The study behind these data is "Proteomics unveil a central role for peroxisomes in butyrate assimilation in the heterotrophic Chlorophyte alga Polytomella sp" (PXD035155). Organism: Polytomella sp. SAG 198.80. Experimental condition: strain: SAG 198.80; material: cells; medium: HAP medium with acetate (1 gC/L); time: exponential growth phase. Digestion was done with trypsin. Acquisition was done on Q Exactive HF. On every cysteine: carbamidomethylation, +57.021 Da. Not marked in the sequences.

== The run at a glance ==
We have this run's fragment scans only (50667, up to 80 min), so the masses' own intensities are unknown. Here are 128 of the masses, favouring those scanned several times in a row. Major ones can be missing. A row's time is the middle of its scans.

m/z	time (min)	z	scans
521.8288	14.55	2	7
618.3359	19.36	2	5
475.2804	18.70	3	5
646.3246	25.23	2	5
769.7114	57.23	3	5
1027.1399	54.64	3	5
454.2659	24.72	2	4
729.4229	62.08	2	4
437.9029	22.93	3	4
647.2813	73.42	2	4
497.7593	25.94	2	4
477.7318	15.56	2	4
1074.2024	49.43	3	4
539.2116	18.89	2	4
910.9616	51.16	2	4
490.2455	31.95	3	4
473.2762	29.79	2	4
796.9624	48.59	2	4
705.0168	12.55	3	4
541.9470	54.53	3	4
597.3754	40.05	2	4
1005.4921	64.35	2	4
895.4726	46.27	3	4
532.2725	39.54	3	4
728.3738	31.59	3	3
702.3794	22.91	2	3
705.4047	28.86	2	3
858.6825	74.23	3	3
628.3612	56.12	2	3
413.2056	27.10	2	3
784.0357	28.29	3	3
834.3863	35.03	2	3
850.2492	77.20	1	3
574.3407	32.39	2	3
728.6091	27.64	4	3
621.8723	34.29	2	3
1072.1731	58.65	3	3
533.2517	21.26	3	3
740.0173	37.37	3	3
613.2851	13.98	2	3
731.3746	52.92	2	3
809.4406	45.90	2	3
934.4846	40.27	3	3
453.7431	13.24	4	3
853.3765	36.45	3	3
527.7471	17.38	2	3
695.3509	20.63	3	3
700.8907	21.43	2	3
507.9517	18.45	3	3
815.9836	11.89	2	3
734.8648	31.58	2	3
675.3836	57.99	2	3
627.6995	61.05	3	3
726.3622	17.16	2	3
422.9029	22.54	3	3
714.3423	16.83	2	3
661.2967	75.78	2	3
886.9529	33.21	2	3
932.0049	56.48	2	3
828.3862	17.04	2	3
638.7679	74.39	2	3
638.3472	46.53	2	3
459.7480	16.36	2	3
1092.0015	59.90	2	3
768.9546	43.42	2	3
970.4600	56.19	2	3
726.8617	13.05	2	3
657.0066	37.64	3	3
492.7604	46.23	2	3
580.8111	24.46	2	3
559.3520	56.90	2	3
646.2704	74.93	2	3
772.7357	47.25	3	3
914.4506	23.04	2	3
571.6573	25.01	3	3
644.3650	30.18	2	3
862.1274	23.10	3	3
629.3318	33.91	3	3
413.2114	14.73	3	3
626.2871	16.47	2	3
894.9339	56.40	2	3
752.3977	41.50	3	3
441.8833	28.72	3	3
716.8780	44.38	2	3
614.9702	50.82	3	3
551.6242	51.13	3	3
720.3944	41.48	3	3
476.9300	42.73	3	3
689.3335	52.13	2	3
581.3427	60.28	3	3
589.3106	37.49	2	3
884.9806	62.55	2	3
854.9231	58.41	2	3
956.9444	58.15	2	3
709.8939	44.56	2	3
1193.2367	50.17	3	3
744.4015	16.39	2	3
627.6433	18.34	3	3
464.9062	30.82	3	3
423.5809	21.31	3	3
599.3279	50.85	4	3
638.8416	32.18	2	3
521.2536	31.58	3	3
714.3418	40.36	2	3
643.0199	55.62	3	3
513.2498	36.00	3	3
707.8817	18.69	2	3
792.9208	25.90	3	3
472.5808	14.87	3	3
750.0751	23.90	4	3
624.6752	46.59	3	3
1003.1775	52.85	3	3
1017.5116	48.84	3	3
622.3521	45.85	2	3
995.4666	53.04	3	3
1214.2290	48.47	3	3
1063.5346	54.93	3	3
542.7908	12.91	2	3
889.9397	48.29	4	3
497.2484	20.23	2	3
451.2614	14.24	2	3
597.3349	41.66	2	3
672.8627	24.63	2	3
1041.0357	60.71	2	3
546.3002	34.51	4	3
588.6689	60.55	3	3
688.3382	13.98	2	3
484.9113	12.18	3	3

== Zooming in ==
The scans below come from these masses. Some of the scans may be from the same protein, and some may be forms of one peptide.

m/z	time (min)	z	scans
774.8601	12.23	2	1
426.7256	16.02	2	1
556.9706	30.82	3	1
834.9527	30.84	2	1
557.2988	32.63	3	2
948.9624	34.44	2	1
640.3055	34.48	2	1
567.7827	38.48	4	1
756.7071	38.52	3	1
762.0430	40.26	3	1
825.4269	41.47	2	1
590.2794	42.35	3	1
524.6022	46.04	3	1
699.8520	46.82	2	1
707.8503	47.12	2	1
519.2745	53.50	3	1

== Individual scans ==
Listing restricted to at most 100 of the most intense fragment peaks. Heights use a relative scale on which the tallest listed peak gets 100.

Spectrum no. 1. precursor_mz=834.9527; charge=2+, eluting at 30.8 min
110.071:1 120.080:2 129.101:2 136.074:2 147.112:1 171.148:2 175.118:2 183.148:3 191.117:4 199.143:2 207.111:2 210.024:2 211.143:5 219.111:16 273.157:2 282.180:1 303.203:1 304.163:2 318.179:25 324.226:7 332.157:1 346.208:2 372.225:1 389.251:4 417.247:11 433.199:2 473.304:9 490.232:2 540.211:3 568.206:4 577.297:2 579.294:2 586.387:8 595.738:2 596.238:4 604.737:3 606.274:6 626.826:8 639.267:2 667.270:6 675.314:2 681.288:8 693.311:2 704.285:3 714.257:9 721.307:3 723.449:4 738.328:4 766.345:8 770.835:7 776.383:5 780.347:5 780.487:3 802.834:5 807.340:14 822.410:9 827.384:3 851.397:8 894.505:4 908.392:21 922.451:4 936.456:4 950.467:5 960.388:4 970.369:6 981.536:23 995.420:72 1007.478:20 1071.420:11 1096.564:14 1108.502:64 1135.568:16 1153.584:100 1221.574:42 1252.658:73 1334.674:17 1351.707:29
ID: AFVVVGDSNGHIGLGVK (99%)
Annotated peaks:
* 110.07 = imm(H)
* 120.08 = imm(F)
* 129.10 = y1-18
* 147.11 = y1
* 171.15 = int(VV-28)
* 191.12 = a2
* 199.14 = int(VV)
* 219.11 = b2
* 303.20 = y3
* 318.18 = b3
* 346.21 = int(FVV)
* 389.25 = a4
* 417.25 = b4
* 473.30 = y5
* 577.30 = y12^2
* 586.39 = y6
* 626.83 = y13^2
* 723.45 = y7
* 894.51 = y9
* 981.54 = y10
* 1096.56 = y11
* 1135.57 = y12-18
* 1153.58 = y12
* 1252.66 = y13
* 1334.67 = y14-17
* 1351.71 = y14
Likely co-fragmented peptide: YAPLLLSTGTSEEER (2+, m/z 833.41): y1 175.12, b3 332.16, y3 433.20, y7 807.34, y8 908.39, y9 995.42, y10 1108.50

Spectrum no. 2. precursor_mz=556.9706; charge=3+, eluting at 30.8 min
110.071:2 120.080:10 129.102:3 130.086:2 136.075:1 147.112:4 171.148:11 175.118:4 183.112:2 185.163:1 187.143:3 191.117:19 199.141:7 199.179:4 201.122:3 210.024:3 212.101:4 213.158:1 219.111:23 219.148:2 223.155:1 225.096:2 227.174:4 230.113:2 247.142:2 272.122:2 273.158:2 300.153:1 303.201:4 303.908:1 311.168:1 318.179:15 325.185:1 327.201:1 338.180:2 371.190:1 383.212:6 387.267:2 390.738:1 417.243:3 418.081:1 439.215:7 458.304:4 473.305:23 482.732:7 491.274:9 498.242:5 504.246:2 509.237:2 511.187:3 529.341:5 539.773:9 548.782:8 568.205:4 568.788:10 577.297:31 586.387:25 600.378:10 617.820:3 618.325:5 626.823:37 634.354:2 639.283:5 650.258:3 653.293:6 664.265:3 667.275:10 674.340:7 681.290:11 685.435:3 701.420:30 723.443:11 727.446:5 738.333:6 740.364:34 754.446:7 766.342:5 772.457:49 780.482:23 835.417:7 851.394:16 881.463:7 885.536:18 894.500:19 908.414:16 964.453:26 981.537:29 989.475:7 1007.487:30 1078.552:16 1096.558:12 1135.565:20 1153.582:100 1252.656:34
The same neutral mass as scan 1, in a different charge state and at about the same time. Shared peaks include that scan's y7, y9, y10, y11, y12, y12^2, y13 and y13^2.
ID: AFVVVGDSNGHIGLGVK (99%)
Annotated peaks:
* 110.07 = imm(H)
* 120.08 = imm(F)
* 129.10 = y1-18
* 130.09 = y1-17
* 147.11 = y1
* 171.15 = int(VV-28)
* 191.12 = a2
* 199.14 = int(VV)
* 219.11 = b2
* 219.15 = int(FV-28)
* 247.14 = int(FV)
* 272.12 = int(VGD)
* 303.20 = y3
* 318.18 = b3
* 327.20 = int(GLGV)
* 371.19 = int(VVGD)
* 390.74 = y8^2
* 417.24 = b4
* 473.31 = y5
* 491.27 = y10^2
* 539.77 = y11-18^2
* 548.78 = y11^2
* 568.79 = y12-17^2
* 577.30 = y12^2
* 586.39 = y6
* 617.82 = y13-18^2
* 618.33 = y13-17^2
* 626.82 = y13^2
* 723.44 = y7
* 780.48 = y8
* 894.50 = y9
* 981.54 = y10
* 1078.55 = y11-18
* 1096.56 = y11
* 1135.57 = y12-18
* 1153.58 = y12
* 1252.66 = y13
Likely co-fragmented peptide: ASALATAAAVIR (2+, m/z 557.83): y1 175.12, b3 230.11, y3 387.27, y4 458.30, y5 529.34, y6 600.38, y7 701.42, y8 772.46

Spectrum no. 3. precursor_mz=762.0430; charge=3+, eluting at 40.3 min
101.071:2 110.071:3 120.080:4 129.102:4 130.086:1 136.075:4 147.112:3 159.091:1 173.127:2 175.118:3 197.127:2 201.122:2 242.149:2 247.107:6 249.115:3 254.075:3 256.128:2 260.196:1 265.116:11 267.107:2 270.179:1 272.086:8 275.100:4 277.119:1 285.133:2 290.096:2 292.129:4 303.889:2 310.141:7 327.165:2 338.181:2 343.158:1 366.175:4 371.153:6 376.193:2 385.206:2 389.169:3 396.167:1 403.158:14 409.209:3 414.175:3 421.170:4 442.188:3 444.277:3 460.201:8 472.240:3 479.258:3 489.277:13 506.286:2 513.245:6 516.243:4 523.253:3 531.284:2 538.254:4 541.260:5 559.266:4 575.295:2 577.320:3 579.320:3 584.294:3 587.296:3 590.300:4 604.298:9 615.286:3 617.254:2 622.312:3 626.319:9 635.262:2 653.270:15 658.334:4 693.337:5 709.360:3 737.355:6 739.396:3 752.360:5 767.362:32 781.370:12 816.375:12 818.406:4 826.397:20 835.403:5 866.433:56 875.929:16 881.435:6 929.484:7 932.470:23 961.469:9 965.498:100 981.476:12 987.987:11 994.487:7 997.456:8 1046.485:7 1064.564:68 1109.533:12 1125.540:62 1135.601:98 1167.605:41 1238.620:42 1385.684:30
ID: EYQIVEHFLGSSLKDEVM[Dioxidation]K (90%)
Annotated peaks:
* 101.07 = imm(Q)
* 110.07 = imm(H)
* 120.08 = imm(F)
* 129.10 = y1-18
* 130.09 = y1-17
* 136.08 = imm(Y)
* 147.11 = y1
* 265.12 = a2
* 275.10 = b2-18
* 292.13 = y2-18
* 310.14 = y2
* 366.18 = int(VEH)
* 403.16 = b3-18
* 409.21 = y3
* 414.18 = int(EHF)
* 421.17 = b3
* 472.24 = int(KDEV)
* 479.26 = int(IVEH)
* 513.25 = int(VEHF)
* 516.24 = b4-18
* 538.25 = y4
* 635.26 = y5-18
* 653.27 = y5
* 781.37 = y6
* 826.40 = y14^2
* 875.93 = y15^2
* 932.47 = y16^2
* 981.48 = y8
* 987.99 = b17^2
* 1046.49 = b8
* 1125.54 = y10
* 1238.62 = y11
* 1385.68 = y12

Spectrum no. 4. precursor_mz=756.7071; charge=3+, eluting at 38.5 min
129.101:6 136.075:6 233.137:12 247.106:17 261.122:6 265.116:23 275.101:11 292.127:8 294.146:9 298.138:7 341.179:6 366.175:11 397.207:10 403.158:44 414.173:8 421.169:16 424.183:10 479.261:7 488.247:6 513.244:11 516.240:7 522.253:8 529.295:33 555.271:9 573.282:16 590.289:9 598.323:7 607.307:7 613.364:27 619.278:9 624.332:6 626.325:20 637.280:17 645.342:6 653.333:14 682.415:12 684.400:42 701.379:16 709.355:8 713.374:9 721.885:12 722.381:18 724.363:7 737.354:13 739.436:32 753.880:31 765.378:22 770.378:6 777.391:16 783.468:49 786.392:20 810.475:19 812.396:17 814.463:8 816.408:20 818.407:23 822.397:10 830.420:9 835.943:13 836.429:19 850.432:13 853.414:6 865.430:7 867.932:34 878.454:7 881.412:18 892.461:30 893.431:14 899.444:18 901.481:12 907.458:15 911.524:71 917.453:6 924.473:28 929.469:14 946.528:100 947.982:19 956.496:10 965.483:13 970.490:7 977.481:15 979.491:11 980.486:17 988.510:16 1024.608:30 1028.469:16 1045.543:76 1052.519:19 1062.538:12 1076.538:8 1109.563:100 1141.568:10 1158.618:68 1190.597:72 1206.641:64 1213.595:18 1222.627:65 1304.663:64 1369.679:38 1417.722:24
Compared with scan 3, the neutral mass is about 16.01 Da lighter. Recurring here: scan 3's b3. Moved by the same mass: that scan's y4 to 522.25, y6 to 765.38, y8 to 965.48, y11 to 1222.63, y12 to 1369.68.
ID: EYQIVEHFLGSSLKDEVM[Oxidation]K (99%)
Annotated peaks:
* 129.10 = y1-18
* 136.08 = imm(Y)
* 265.12 = a2
* 275.10 = b2-18
* 294.15 = y2
* 366.18 = int(VEH)
* 403.16 = b3-18
* 414.17 = int(EHF)
* 421.17 = b3
* 479.26 = int(IVEH)
* 513.24 = int(VEHF)
* 516.24 = b4-18
* 522.25 = y4
* 555.27 = y10^2
* 573.28 = y5-64
* 619.28 = y5-18
* 637.28 = y5
* 701.38 = y6-64
* 753.88 = y13^2
* 765.38 = y6
* 814.46 = y7-64
* 816.41 = b14^2
* 818.41 = y14^2
* 865.43 = b15-17^2
* 867.93 = y15^2
* 878.45 = y7
* 881.41 = b7-18
* 924.47 = y16^2
* 929.47 = b16-18^2
* 965.48 = y8
* 979.49 = b17-17^2
* 988.51 = y17^2
* 1028.47 = b8-18
* 1045.54 = y10-64
* 1052.52 = y9
* 1109.56 = y10
* 1141.57 = b9-18
* 1222.63 = y11
* 1369.68 = y12

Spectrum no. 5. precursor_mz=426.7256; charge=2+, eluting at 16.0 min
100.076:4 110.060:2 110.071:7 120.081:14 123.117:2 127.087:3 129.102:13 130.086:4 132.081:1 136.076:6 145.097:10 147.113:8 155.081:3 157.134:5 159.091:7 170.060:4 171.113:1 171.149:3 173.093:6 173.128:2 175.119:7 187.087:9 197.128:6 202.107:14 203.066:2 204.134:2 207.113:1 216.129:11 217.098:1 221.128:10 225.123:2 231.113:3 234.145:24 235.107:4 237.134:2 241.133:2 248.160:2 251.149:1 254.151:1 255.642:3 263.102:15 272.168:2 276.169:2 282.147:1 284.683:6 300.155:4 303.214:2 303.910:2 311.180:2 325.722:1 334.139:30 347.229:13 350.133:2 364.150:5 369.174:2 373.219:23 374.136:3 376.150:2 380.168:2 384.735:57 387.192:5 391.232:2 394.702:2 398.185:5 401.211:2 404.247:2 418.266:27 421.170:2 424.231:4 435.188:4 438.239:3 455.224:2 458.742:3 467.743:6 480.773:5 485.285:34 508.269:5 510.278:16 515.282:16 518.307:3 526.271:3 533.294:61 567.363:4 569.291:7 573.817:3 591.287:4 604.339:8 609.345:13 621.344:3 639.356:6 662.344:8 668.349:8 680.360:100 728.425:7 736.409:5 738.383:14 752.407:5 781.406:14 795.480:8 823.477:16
ID: ATFDALSK (99%)
Annotated peaks:
* 120.08 = imm(F)
* 129.10 = y1-18
* 130.09 = y1-17
* 145.10 = a2
* 147.11 = y1
* 155.08 = b2-18
* 173.09 = b2
* 234.15 = y2
* 300.16 = int(DAL)
* 334.14 = int(FDA)
* 347.23 = y3
* 364.15 = int(TFD)
* 418.27 = y4
* 435.19 = b4
* 515.28 = y5-18
* 533.29 = y5
* 662.34 = y6-18
* 680.36 = y6
* 781.41 = y7

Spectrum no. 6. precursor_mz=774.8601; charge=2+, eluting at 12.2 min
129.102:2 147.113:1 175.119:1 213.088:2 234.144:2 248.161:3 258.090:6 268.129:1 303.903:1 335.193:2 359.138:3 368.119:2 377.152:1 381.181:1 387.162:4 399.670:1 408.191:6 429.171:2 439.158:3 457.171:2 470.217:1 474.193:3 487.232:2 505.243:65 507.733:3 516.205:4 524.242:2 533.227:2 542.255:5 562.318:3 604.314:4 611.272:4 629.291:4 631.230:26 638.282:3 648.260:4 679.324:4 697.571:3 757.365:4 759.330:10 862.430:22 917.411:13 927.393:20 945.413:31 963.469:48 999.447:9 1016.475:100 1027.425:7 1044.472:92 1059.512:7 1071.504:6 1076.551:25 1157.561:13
ID: RDDEDKWVPCTK (99%)
Annotated peaks:
* 129.10 = y1-18
* 147.11 = y1
* 248.16 = y2
* 258.09 = int(PC)
* 359.14 = int(PCT)
* 387.16 = b3
* 408.19 = y3
* 487.23 = y4-18
* 505.24 = y4
* 516.21 = b4
* 604.31 = y5
* 631.23 = b5
* 759.33 = b6
* 917.41 = a7
* 927.39 = b7-18
* 945.41 = b7
* 1016.48 = a8
* 1044.47 = b8

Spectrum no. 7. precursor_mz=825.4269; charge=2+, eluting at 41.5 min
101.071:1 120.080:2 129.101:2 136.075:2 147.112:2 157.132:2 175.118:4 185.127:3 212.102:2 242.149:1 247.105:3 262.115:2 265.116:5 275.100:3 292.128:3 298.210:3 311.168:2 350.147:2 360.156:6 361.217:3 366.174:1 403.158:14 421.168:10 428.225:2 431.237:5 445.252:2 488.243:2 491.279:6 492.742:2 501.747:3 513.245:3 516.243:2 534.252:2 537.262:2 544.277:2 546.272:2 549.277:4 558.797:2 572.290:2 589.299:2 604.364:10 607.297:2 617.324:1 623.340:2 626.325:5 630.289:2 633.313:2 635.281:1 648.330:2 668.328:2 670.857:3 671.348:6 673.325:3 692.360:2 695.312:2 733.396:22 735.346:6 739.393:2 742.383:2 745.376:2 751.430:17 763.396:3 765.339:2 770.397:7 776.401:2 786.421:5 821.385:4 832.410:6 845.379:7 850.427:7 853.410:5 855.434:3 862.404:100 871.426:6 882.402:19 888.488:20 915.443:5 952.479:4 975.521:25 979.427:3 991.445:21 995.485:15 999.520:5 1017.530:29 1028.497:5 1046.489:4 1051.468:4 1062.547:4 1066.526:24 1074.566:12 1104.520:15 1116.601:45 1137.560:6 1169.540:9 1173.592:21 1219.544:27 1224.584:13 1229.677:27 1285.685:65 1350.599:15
Against scan 4, this peptide measures about 618.26 Da lighter. The peaks in common include scan 4's b3. Shifted by that mass, divided by the ion's charge: that scan's y11 to 604.36 (y6 here), y12 to 751.43 (y7 here), y15^2 to 558.80 (y10^2 here).
ID: EYQIVEHFLGSSLK (99%)
Annotated peaks:
* 101.07 = imm(Q)
* 120.08 = imm(F)
* 129.10 = y1-18
* 136.08 = imm(Y)
* 147.11 = y1
* 265.12 = a2
* 275.10 = b2-18
* 366.17 = int(VEH)
* 403.16 = b3-18
* 421.17 = b3
* 491.28 = y5
* 513.25 = int(VEHF)
* 516.24 = b4-18
* 534.25 = b4
* 558.80 = y10^2
* 604.36 = y6
* 633.31 = b5
* 670.86 = y12-17^2
* 751.43 = y7
* 888.49 = y8
* 999.52 = y9-18
* 1017.53 = y9
* 1046.49 = b8
* 1116.60 = y10
* 1229.68 = y11

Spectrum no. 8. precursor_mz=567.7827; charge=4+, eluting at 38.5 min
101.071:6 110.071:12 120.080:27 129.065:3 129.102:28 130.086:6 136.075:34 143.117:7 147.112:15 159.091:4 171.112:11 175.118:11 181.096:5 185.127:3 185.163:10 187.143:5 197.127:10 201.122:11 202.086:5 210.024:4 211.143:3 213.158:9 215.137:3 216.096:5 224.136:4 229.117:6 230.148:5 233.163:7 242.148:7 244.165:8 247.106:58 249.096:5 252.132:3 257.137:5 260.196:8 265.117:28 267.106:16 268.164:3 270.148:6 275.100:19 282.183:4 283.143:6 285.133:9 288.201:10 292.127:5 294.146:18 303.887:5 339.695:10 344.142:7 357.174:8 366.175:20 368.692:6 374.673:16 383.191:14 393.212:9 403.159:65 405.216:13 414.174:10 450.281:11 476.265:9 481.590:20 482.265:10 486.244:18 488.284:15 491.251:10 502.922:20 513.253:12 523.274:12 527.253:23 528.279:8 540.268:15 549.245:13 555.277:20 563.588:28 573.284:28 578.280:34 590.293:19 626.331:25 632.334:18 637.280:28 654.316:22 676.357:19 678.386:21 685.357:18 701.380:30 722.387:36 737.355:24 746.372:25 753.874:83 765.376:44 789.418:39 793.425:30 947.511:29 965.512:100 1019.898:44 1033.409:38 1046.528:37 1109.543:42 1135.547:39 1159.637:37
The same neutral mass as scan 4, in a different charge state and at about the same time. The peaks in common include scan 4's y2, y5, y6, y10, y10^2 and y13^2.
ID: EYQIVEHFLGSSLKDEVM[Oxidation]K (99%)
Annotated peaks:
* 101.07 = imm(Q)
* 110.07 = imm(H)
* 120.08 = imm(F)
* 129.10 = y1-18
* 130.09 = y1-17
* 136.08 = imm(Y)
* 147.11 = y1
* 230.15 = y2-64
* 265.12 = a2
* 275.10 = b2-18
* 294.15 = y2
* 344.14 = int(DEV)
* 366.18 = int(VEH)
* 374.67 = y6-17^2
* 383.19 = y6^2
* 393.21 = y3
* 403.16 = b3-18
* 414.17 = int(EHF)
* 502.92 = y13^3
* 523.27 = y10-64^2
* 555.28 = y10^2
* 573.28 = y5-64
* 637.28 = y5
* 685.36 = y12^2
* 701.38 = y6-64
* 753.87 = y13^2
* 765.38 = y6
* 1109.54 = y10

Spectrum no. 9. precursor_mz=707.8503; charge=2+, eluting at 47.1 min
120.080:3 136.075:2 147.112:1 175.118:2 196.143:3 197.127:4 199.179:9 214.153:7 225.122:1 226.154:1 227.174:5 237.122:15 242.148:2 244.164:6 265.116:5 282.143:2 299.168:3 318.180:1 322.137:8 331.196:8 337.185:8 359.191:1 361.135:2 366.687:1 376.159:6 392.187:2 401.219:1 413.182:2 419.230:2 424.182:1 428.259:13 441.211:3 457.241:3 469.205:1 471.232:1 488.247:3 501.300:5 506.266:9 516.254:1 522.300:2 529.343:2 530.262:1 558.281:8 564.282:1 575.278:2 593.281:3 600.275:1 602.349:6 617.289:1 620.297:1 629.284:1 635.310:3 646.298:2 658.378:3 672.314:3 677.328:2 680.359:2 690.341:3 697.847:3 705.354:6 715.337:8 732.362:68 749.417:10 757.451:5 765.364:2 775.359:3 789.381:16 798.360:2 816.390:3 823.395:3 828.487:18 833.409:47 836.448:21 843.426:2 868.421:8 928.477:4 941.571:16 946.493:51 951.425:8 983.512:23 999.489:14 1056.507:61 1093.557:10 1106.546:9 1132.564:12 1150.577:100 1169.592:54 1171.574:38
ID: TYGFLTPELW[Dioxidation]R (90%)
Annotated peaks:
* 120.08 = imm(F)
* 136.08 = imm(Y)
* 175.12 = y1
* 237.12 = a2
* 265.12 = b2
* 318.18 = int(GFL)
* 322.14 = b3
* 366.69 = y5^2
* 376.16 = y2-17
* 441.21 = a4
* 469.21 = b4
* 506.27 = y3
* 564.28 = b5-18
* 635.31 = y4
* 715.34 = y5-17
* 732.36 = y5
* 816.39 = y6-17
* 833.41 = y6
* 928.48 = y7-18
* 946.49 = y7
* 1093.56 = y8
* 1132.56 = y9-18
* 1150.58 = y9

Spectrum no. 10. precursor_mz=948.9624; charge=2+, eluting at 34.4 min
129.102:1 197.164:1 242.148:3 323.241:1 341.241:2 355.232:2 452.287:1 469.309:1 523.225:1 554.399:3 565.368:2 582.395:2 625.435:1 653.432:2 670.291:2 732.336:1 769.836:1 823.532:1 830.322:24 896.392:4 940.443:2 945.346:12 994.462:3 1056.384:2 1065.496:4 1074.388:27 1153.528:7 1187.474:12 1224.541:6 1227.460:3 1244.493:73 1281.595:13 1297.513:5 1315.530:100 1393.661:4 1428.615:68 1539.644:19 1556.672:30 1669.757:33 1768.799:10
ID: KVLQLAGIEDCFTCSR (99%)
Annotated peaks:
* 242.15 = int(LQ)
* 323.24 = b3-18
* 355.23 = int(LQL)
* 452.29 = b4-17
* 469.31 = b4
* 523.23 = y4
* 554.40 = a5
* 565.37 = b5-17
* 582.40 = b5
* 625.44 = a6
* 653.43 = b6
* 670.29 = y5
* 769.84 = y13-18^2
* 823.53 = b8
* 830.32 = y6
* 940.44 = prec-17^2
* 945.35 = y7
* 1056.38 = y8-18
* 1074.39 = y8
* 1187.47 = y9
* 1227.46 = y10-17
* 1244.49 = y10
* 1297.51 = y11-18
* 1315.53 = y11
* 1428.62 = y12
* 1539.64 = y13-17
* 1556.67 = y13
* 1669.76 = y14

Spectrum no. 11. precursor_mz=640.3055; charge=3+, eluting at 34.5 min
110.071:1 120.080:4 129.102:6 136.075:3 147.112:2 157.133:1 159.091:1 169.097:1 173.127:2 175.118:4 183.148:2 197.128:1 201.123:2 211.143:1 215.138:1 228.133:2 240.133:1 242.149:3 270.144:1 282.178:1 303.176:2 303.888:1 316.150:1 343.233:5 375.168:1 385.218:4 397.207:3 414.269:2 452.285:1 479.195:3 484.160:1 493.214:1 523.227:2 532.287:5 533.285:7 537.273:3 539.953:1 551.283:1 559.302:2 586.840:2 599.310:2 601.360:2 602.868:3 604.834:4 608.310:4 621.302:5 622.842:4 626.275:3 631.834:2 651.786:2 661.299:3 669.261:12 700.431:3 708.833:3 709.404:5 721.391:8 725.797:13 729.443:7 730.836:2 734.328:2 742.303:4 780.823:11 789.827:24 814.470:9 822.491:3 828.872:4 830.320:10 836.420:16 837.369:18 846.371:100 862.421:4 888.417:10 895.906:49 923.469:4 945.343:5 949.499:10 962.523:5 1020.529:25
Against scan 10, this peptide measures about 21.98 Da heavier. Shared peaks include scan 10's y4, y6 and y7.
ID: KVLQLAGIEDCFTCSR + a sodium ion in place of a proton (+21.982 Da) (site open) (90%)
Annotated peaks:
* 120.08 = imm(F)
* 175.12 = y1
* 211.14 = b2-17
* 242.15 = int(LQ)
* 452.29 = b4-17
* 523.23 = y4
* 669.26 = y11^2
* 725.80 = y12^2
* 780.82 = y13-18^2
* 789.83 = y13^2
* 830.32 = y6
* 837.37 = y14-18^2
* 846.37 = y14^2
* 895.91 = y15^2
* 945.34 = y7

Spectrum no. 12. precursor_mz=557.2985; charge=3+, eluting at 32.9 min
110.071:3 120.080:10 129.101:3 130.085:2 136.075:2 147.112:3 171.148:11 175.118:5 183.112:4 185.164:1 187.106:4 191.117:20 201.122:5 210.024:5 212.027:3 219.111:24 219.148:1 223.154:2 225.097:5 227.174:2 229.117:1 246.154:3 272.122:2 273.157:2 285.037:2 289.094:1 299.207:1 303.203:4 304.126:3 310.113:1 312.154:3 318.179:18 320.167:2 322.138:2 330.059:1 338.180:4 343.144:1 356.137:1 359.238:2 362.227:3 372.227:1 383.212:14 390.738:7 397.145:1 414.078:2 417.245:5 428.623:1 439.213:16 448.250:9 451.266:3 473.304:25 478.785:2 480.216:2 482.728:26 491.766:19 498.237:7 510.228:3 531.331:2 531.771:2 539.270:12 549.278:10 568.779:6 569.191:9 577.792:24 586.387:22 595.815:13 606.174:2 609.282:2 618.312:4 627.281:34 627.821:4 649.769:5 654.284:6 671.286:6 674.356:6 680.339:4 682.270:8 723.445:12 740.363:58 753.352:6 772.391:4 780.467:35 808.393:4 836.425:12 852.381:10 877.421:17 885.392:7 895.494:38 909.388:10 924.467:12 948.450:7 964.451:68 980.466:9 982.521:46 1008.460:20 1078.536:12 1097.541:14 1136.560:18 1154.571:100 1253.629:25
Compared with scan 1, this peptide measures about 0.98 Da heavier. Recurring here: scan 1's b2, b3, b4, y1, y3, y5, y6 and y7. Moved by the same mass, divided by the ion's charge: that scan's y9 to 895.49, y10 to 982.52, y11 to 1097.54, y12 to 1154.57, y12^2 to 577.79.
ID: AFVVVGDSN[Deamidated]GHIGLGVK (99%)
Annotated peaks:
* 110.07 = imm(H)
* 120.08 = imm(F)
* 129.10 = y1-18
* 130.09 = y1-17
* 147.11 = y1
* 191.12 = a2
* 219.11 = b2
* 272.12 = int(VGD)
* 303.20 = y3
* 310.11 = int(N[Deamidated]GH)
* 318.18 = b3
* 362.23 = y7^2
* 390.74 = y8^2
* 397.15 = int(SN[Deamidated]GH)
* 417.25 = b4
* 448.25 = y9^2
* 473.30 = y5
* 491.77 = y10^2
* 549.28 = y11^2
* 568.78 = y12-18^2
* 577.79 = y12^2
* 586.39 = y6
* 618.31 = y13-18^2
* 723.45 = y7
* 780.47 = y8
* 895.49 = y9
* 982.52 = y10
* 1097.54 = y11
* 1136.56 = y12-18
* 1154.57 = y12
* 1253.63 = y13

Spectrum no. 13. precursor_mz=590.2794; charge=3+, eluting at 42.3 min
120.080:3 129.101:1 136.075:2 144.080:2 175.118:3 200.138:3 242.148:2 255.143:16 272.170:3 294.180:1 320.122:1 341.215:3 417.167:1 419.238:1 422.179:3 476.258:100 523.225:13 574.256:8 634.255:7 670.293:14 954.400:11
Compared with scan 10, this peptide measures about 128.09 Da lighter. Shared peaks include scan 10's y4 and y5. Shifted by that mass: scan 10's b4 to 341.22 (b3 here).
ID: VLQLAGIEDCFTCSR (90%)
Annotated peaks:
* 120.08 = imm(F)
* 175.12 = y1
* 341.22 = b3
* 422.18 = y3
* 523.23 = y4
* 670.29 = y5

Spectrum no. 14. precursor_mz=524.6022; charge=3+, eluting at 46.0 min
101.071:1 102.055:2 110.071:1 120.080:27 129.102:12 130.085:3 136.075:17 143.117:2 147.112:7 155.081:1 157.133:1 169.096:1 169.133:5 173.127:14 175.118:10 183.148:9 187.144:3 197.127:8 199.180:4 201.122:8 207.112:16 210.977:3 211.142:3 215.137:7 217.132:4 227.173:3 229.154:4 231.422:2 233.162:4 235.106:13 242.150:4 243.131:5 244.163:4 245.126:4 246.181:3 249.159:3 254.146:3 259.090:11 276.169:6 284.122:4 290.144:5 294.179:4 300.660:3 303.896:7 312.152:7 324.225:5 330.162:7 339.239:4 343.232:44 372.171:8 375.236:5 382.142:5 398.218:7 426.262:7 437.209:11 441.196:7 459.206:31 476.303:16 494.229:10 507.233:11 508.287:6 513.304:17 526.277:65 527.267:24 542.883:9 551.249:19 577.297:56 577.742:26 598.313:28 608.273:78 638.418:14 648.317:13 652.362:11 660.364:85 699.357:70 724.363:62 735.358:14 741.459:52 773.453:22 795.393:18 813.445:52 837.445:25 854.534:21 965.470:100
ID: SLEEIYLFSM[Oxidation]PVK (99%)
Annotated peaks:
* 102.06 = imm(E)
* 120.08 = imm(F)
* 129.10 = y1-18
* 130.09 = y1-17
* 136.08 = imm(Y)
* 147.11 = y1
* 173.13 = a2
* 201.12 = b2
* 229.15 = y2-17
* 246.18 = y2
* 312.15 = b3-18
* 330.16 = b3
* 343.23 = y3
* 372.17 = int(LEE)
* 382.14 = int(FSM[Oxidation])
* 441.20 = b4-18
* 459.21 = b4
* 513.30 = y5-64
* 577.30 = y5
* 660.36 = y6-64
* 724.36 = y6
* 735.36 = b6
* 773.45 = y7-64
* 837.45 = y7

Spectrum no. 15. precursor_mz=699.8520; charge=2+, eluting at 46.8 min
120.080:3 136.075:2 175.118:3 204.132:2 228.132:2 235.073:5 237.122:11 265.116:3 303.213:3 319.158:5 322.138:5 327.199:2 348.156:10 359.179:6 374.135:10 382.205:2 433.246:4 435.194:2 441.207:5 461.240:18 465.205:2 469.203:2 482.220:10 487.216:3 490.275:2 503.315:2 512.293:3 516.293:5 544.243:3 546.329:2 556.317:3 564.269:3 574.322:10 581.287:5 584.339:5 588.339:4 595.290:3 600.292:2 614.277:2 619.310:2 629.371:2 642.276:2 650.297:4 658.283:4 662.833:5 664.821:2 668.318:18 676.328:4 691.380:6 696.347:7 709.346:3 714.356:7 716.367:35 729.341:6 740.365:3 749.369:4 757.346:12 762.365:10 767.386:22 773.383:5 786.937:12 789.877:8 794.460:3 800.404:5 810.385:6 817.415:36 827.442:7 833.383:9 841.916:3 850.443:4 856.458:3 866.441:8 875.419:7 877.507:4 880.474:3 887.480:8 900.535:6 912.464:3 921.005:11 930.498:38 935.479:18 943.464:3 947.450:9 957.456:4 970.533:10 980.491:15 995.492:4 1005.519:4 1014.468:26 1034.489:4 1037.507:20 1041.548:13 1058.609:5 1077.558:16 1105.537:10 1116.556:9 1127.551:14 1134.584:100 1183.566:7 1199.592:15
Against scan 9, the neutral mass is about 16.00 Da lighter. Recurring here: that scan's b2, b3, b4 and y1. Shifted by that mass: that scan's y3 to 490.28, y4 to 619.31, y5 to 716.37, y6 to 817.42, y7 to 930.50.
ID: TYGFLTPELW[Oxidation]R (75%); none of these (25%)
Annotated peaks:
* 120.08 = imm(F)
* 136.08 = imm(Y)
* 175.12 = y1
* 237.12 = a2
* 265.12 = b2
* 322.14 = b3
* 359.18 = y2-18
* 441.21 = a4
* 469.20 = b4
* 490.28 = y3
* 564.27 = b5-18
* 619.31 = y4
* 716.37 = y5
* 817.42 = y6
* 930.50 = y7
* 1077.56 = y8
* 1134.58 = y9

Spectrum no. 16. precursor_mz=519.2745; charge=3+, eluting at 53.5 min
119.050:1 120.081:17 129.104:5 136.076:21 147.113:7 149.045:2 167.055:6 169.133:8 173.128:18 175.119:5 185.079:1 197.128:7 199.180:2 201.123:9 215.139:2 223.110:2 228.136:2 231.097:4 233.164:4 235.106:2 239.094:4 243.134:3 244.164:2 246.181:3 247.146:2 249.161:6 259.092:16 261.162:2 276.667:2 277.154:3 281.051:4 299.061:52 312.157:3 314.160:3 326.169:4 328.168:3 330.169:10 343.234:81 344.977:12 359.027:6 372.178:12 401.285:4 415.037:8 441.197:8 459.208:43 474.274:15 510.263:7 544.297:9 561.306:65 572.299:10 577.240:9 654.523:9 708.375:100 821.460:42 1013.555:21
Compared with scan 14, this peptide measures about 15.98 Da lighter. Shared peaks include that scan's b2, b3, b4, y1, y2 and y3. Moved by the same mass: that scan's y5 to 561.31, y6 to 708.38, y7 to 821.46.
ID: SLEEIYLFSMPVK (99%)
Annotated peaks:
* 120.08 = imm(F)
* 136.08 = imm(Y)
* 147.11 = y1
* 169.13 = int(PV-28)
* 173.13 = a2
* 197.13 = int(PV)
* 201.12 = b2
* 215.14 = int(LE-28)
* 231.10 = int(EE-28)
* 233.16 = int(LF-28)
* 235.11 = int(FS)
* 243.13 = int(LE)
* 246.18 = y2
* 249.16 = int(IY-28)
* 259.09 = int(EE)
* 261.16 = int(LF)
* 277.15 = int(IY)
* 312.16 = b3-18
* 328.17 = int(MPV)
* 330.17 = b3
* 343.23 = y3
* 372.18 = int(LEE)
* 441.20 = b4-18
* 459.21 = b4
* 474.27 = y4
* 561.31 = y5
* 708.38 = y6
* 821.46 = y7

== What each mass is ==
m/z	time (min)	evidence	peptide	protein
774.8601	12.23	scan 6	RDDEDKWVPCTK	Small ribosomal subunit protein uS5 (A0A7S0V6W1)
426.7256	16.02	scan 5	ATFDALSK	Small ribosomal subunit protein uS5 (A0A7S0V6W1)
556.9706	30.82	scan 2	AFVVVGDSNGHIGLGVK	Small ribosomal subunit protein uS5 (A0A7S0V6W1)
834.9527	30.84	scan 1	AFVVVGDSNGHIGLGVK	Small ribosomal subunit protein uS5 (A0A7S0V6W1)
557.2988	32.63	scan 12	AFVVVGDSN[Deamidated]GHIGLGVK	Small ribosomal subunit protein uS5 (A0A7S0V6W1)
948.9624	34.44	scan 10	KVLQLAGIEDCFTCSR	Small ribosomal subunit protein uS5 (A0A7S0V6W1)
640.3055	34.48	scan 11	KVLQLAGIEDCFTCSR with a sodium ion in place of a proton (+21.982 Da) (unlocalised)	Small ribosomal subunit protein uS5 (A0A7S0V6W1)
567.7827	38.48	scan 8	EYQIVEHFLGSSLKDEVM[Oxidation]K	Small ribosomal subunit protein uS5 (A0A7S0V6W1)
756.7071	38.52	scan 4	EYQIVEHFLGSSLKDEVM[Oxidation]K	Small ribosomal subunit protein uS5 (A0A7S0V6W1)
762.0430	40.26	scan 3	EYQIVEHFLGSSLKDEVM[Dioxidation]K	Small ribosomal subunit protein uS5 (A0A7S0V6W1)
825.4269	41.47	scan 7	EYQIVEHFLGSSLK	Small ribosomal subunit protein uS5 (A0A7S0V6W1)
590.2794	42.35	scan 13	VLQLAGIEDCFTCSR	Small ribosomal subunit protein uS5 (A0A7S0V6W1)
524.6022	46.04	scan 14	SLEEIYLFSM[Oxidation]PVK	Small ribosomal subunit protein uS5 (A0A7S0V6W1)
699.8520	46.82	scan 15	TYGFLTPELW[Oxidation]R (uncertain)	Small ribosomal subunit protein uS5 (A0A7S0V6W1), if the peptide is right
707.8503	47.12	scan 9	TYGFLTPELW[Dioxidation]R	Small ribosomal subunit protein uS5 (A0A7S0V6W1)
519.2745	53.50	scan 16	SLEEIYLFSMPVK	Small ribosomal subunit protein uS5 (A0A7S0V6W1)

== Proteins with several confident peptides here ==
- Scans 1, 2, 3, 4, 5, 6, 7, 8, 9, 10, 11, 12, 13, 14 and 16: 9 peptides of Small ribosomal subunit protein uS5 (PPAR00522_LOCUS13820, A0A7S0V6W1, Polytomella parva). These scans cover residues 33-44, 56-87, 105-121, 191-206 and 218-236 of its 267 residues. Scan 15 may belong here too.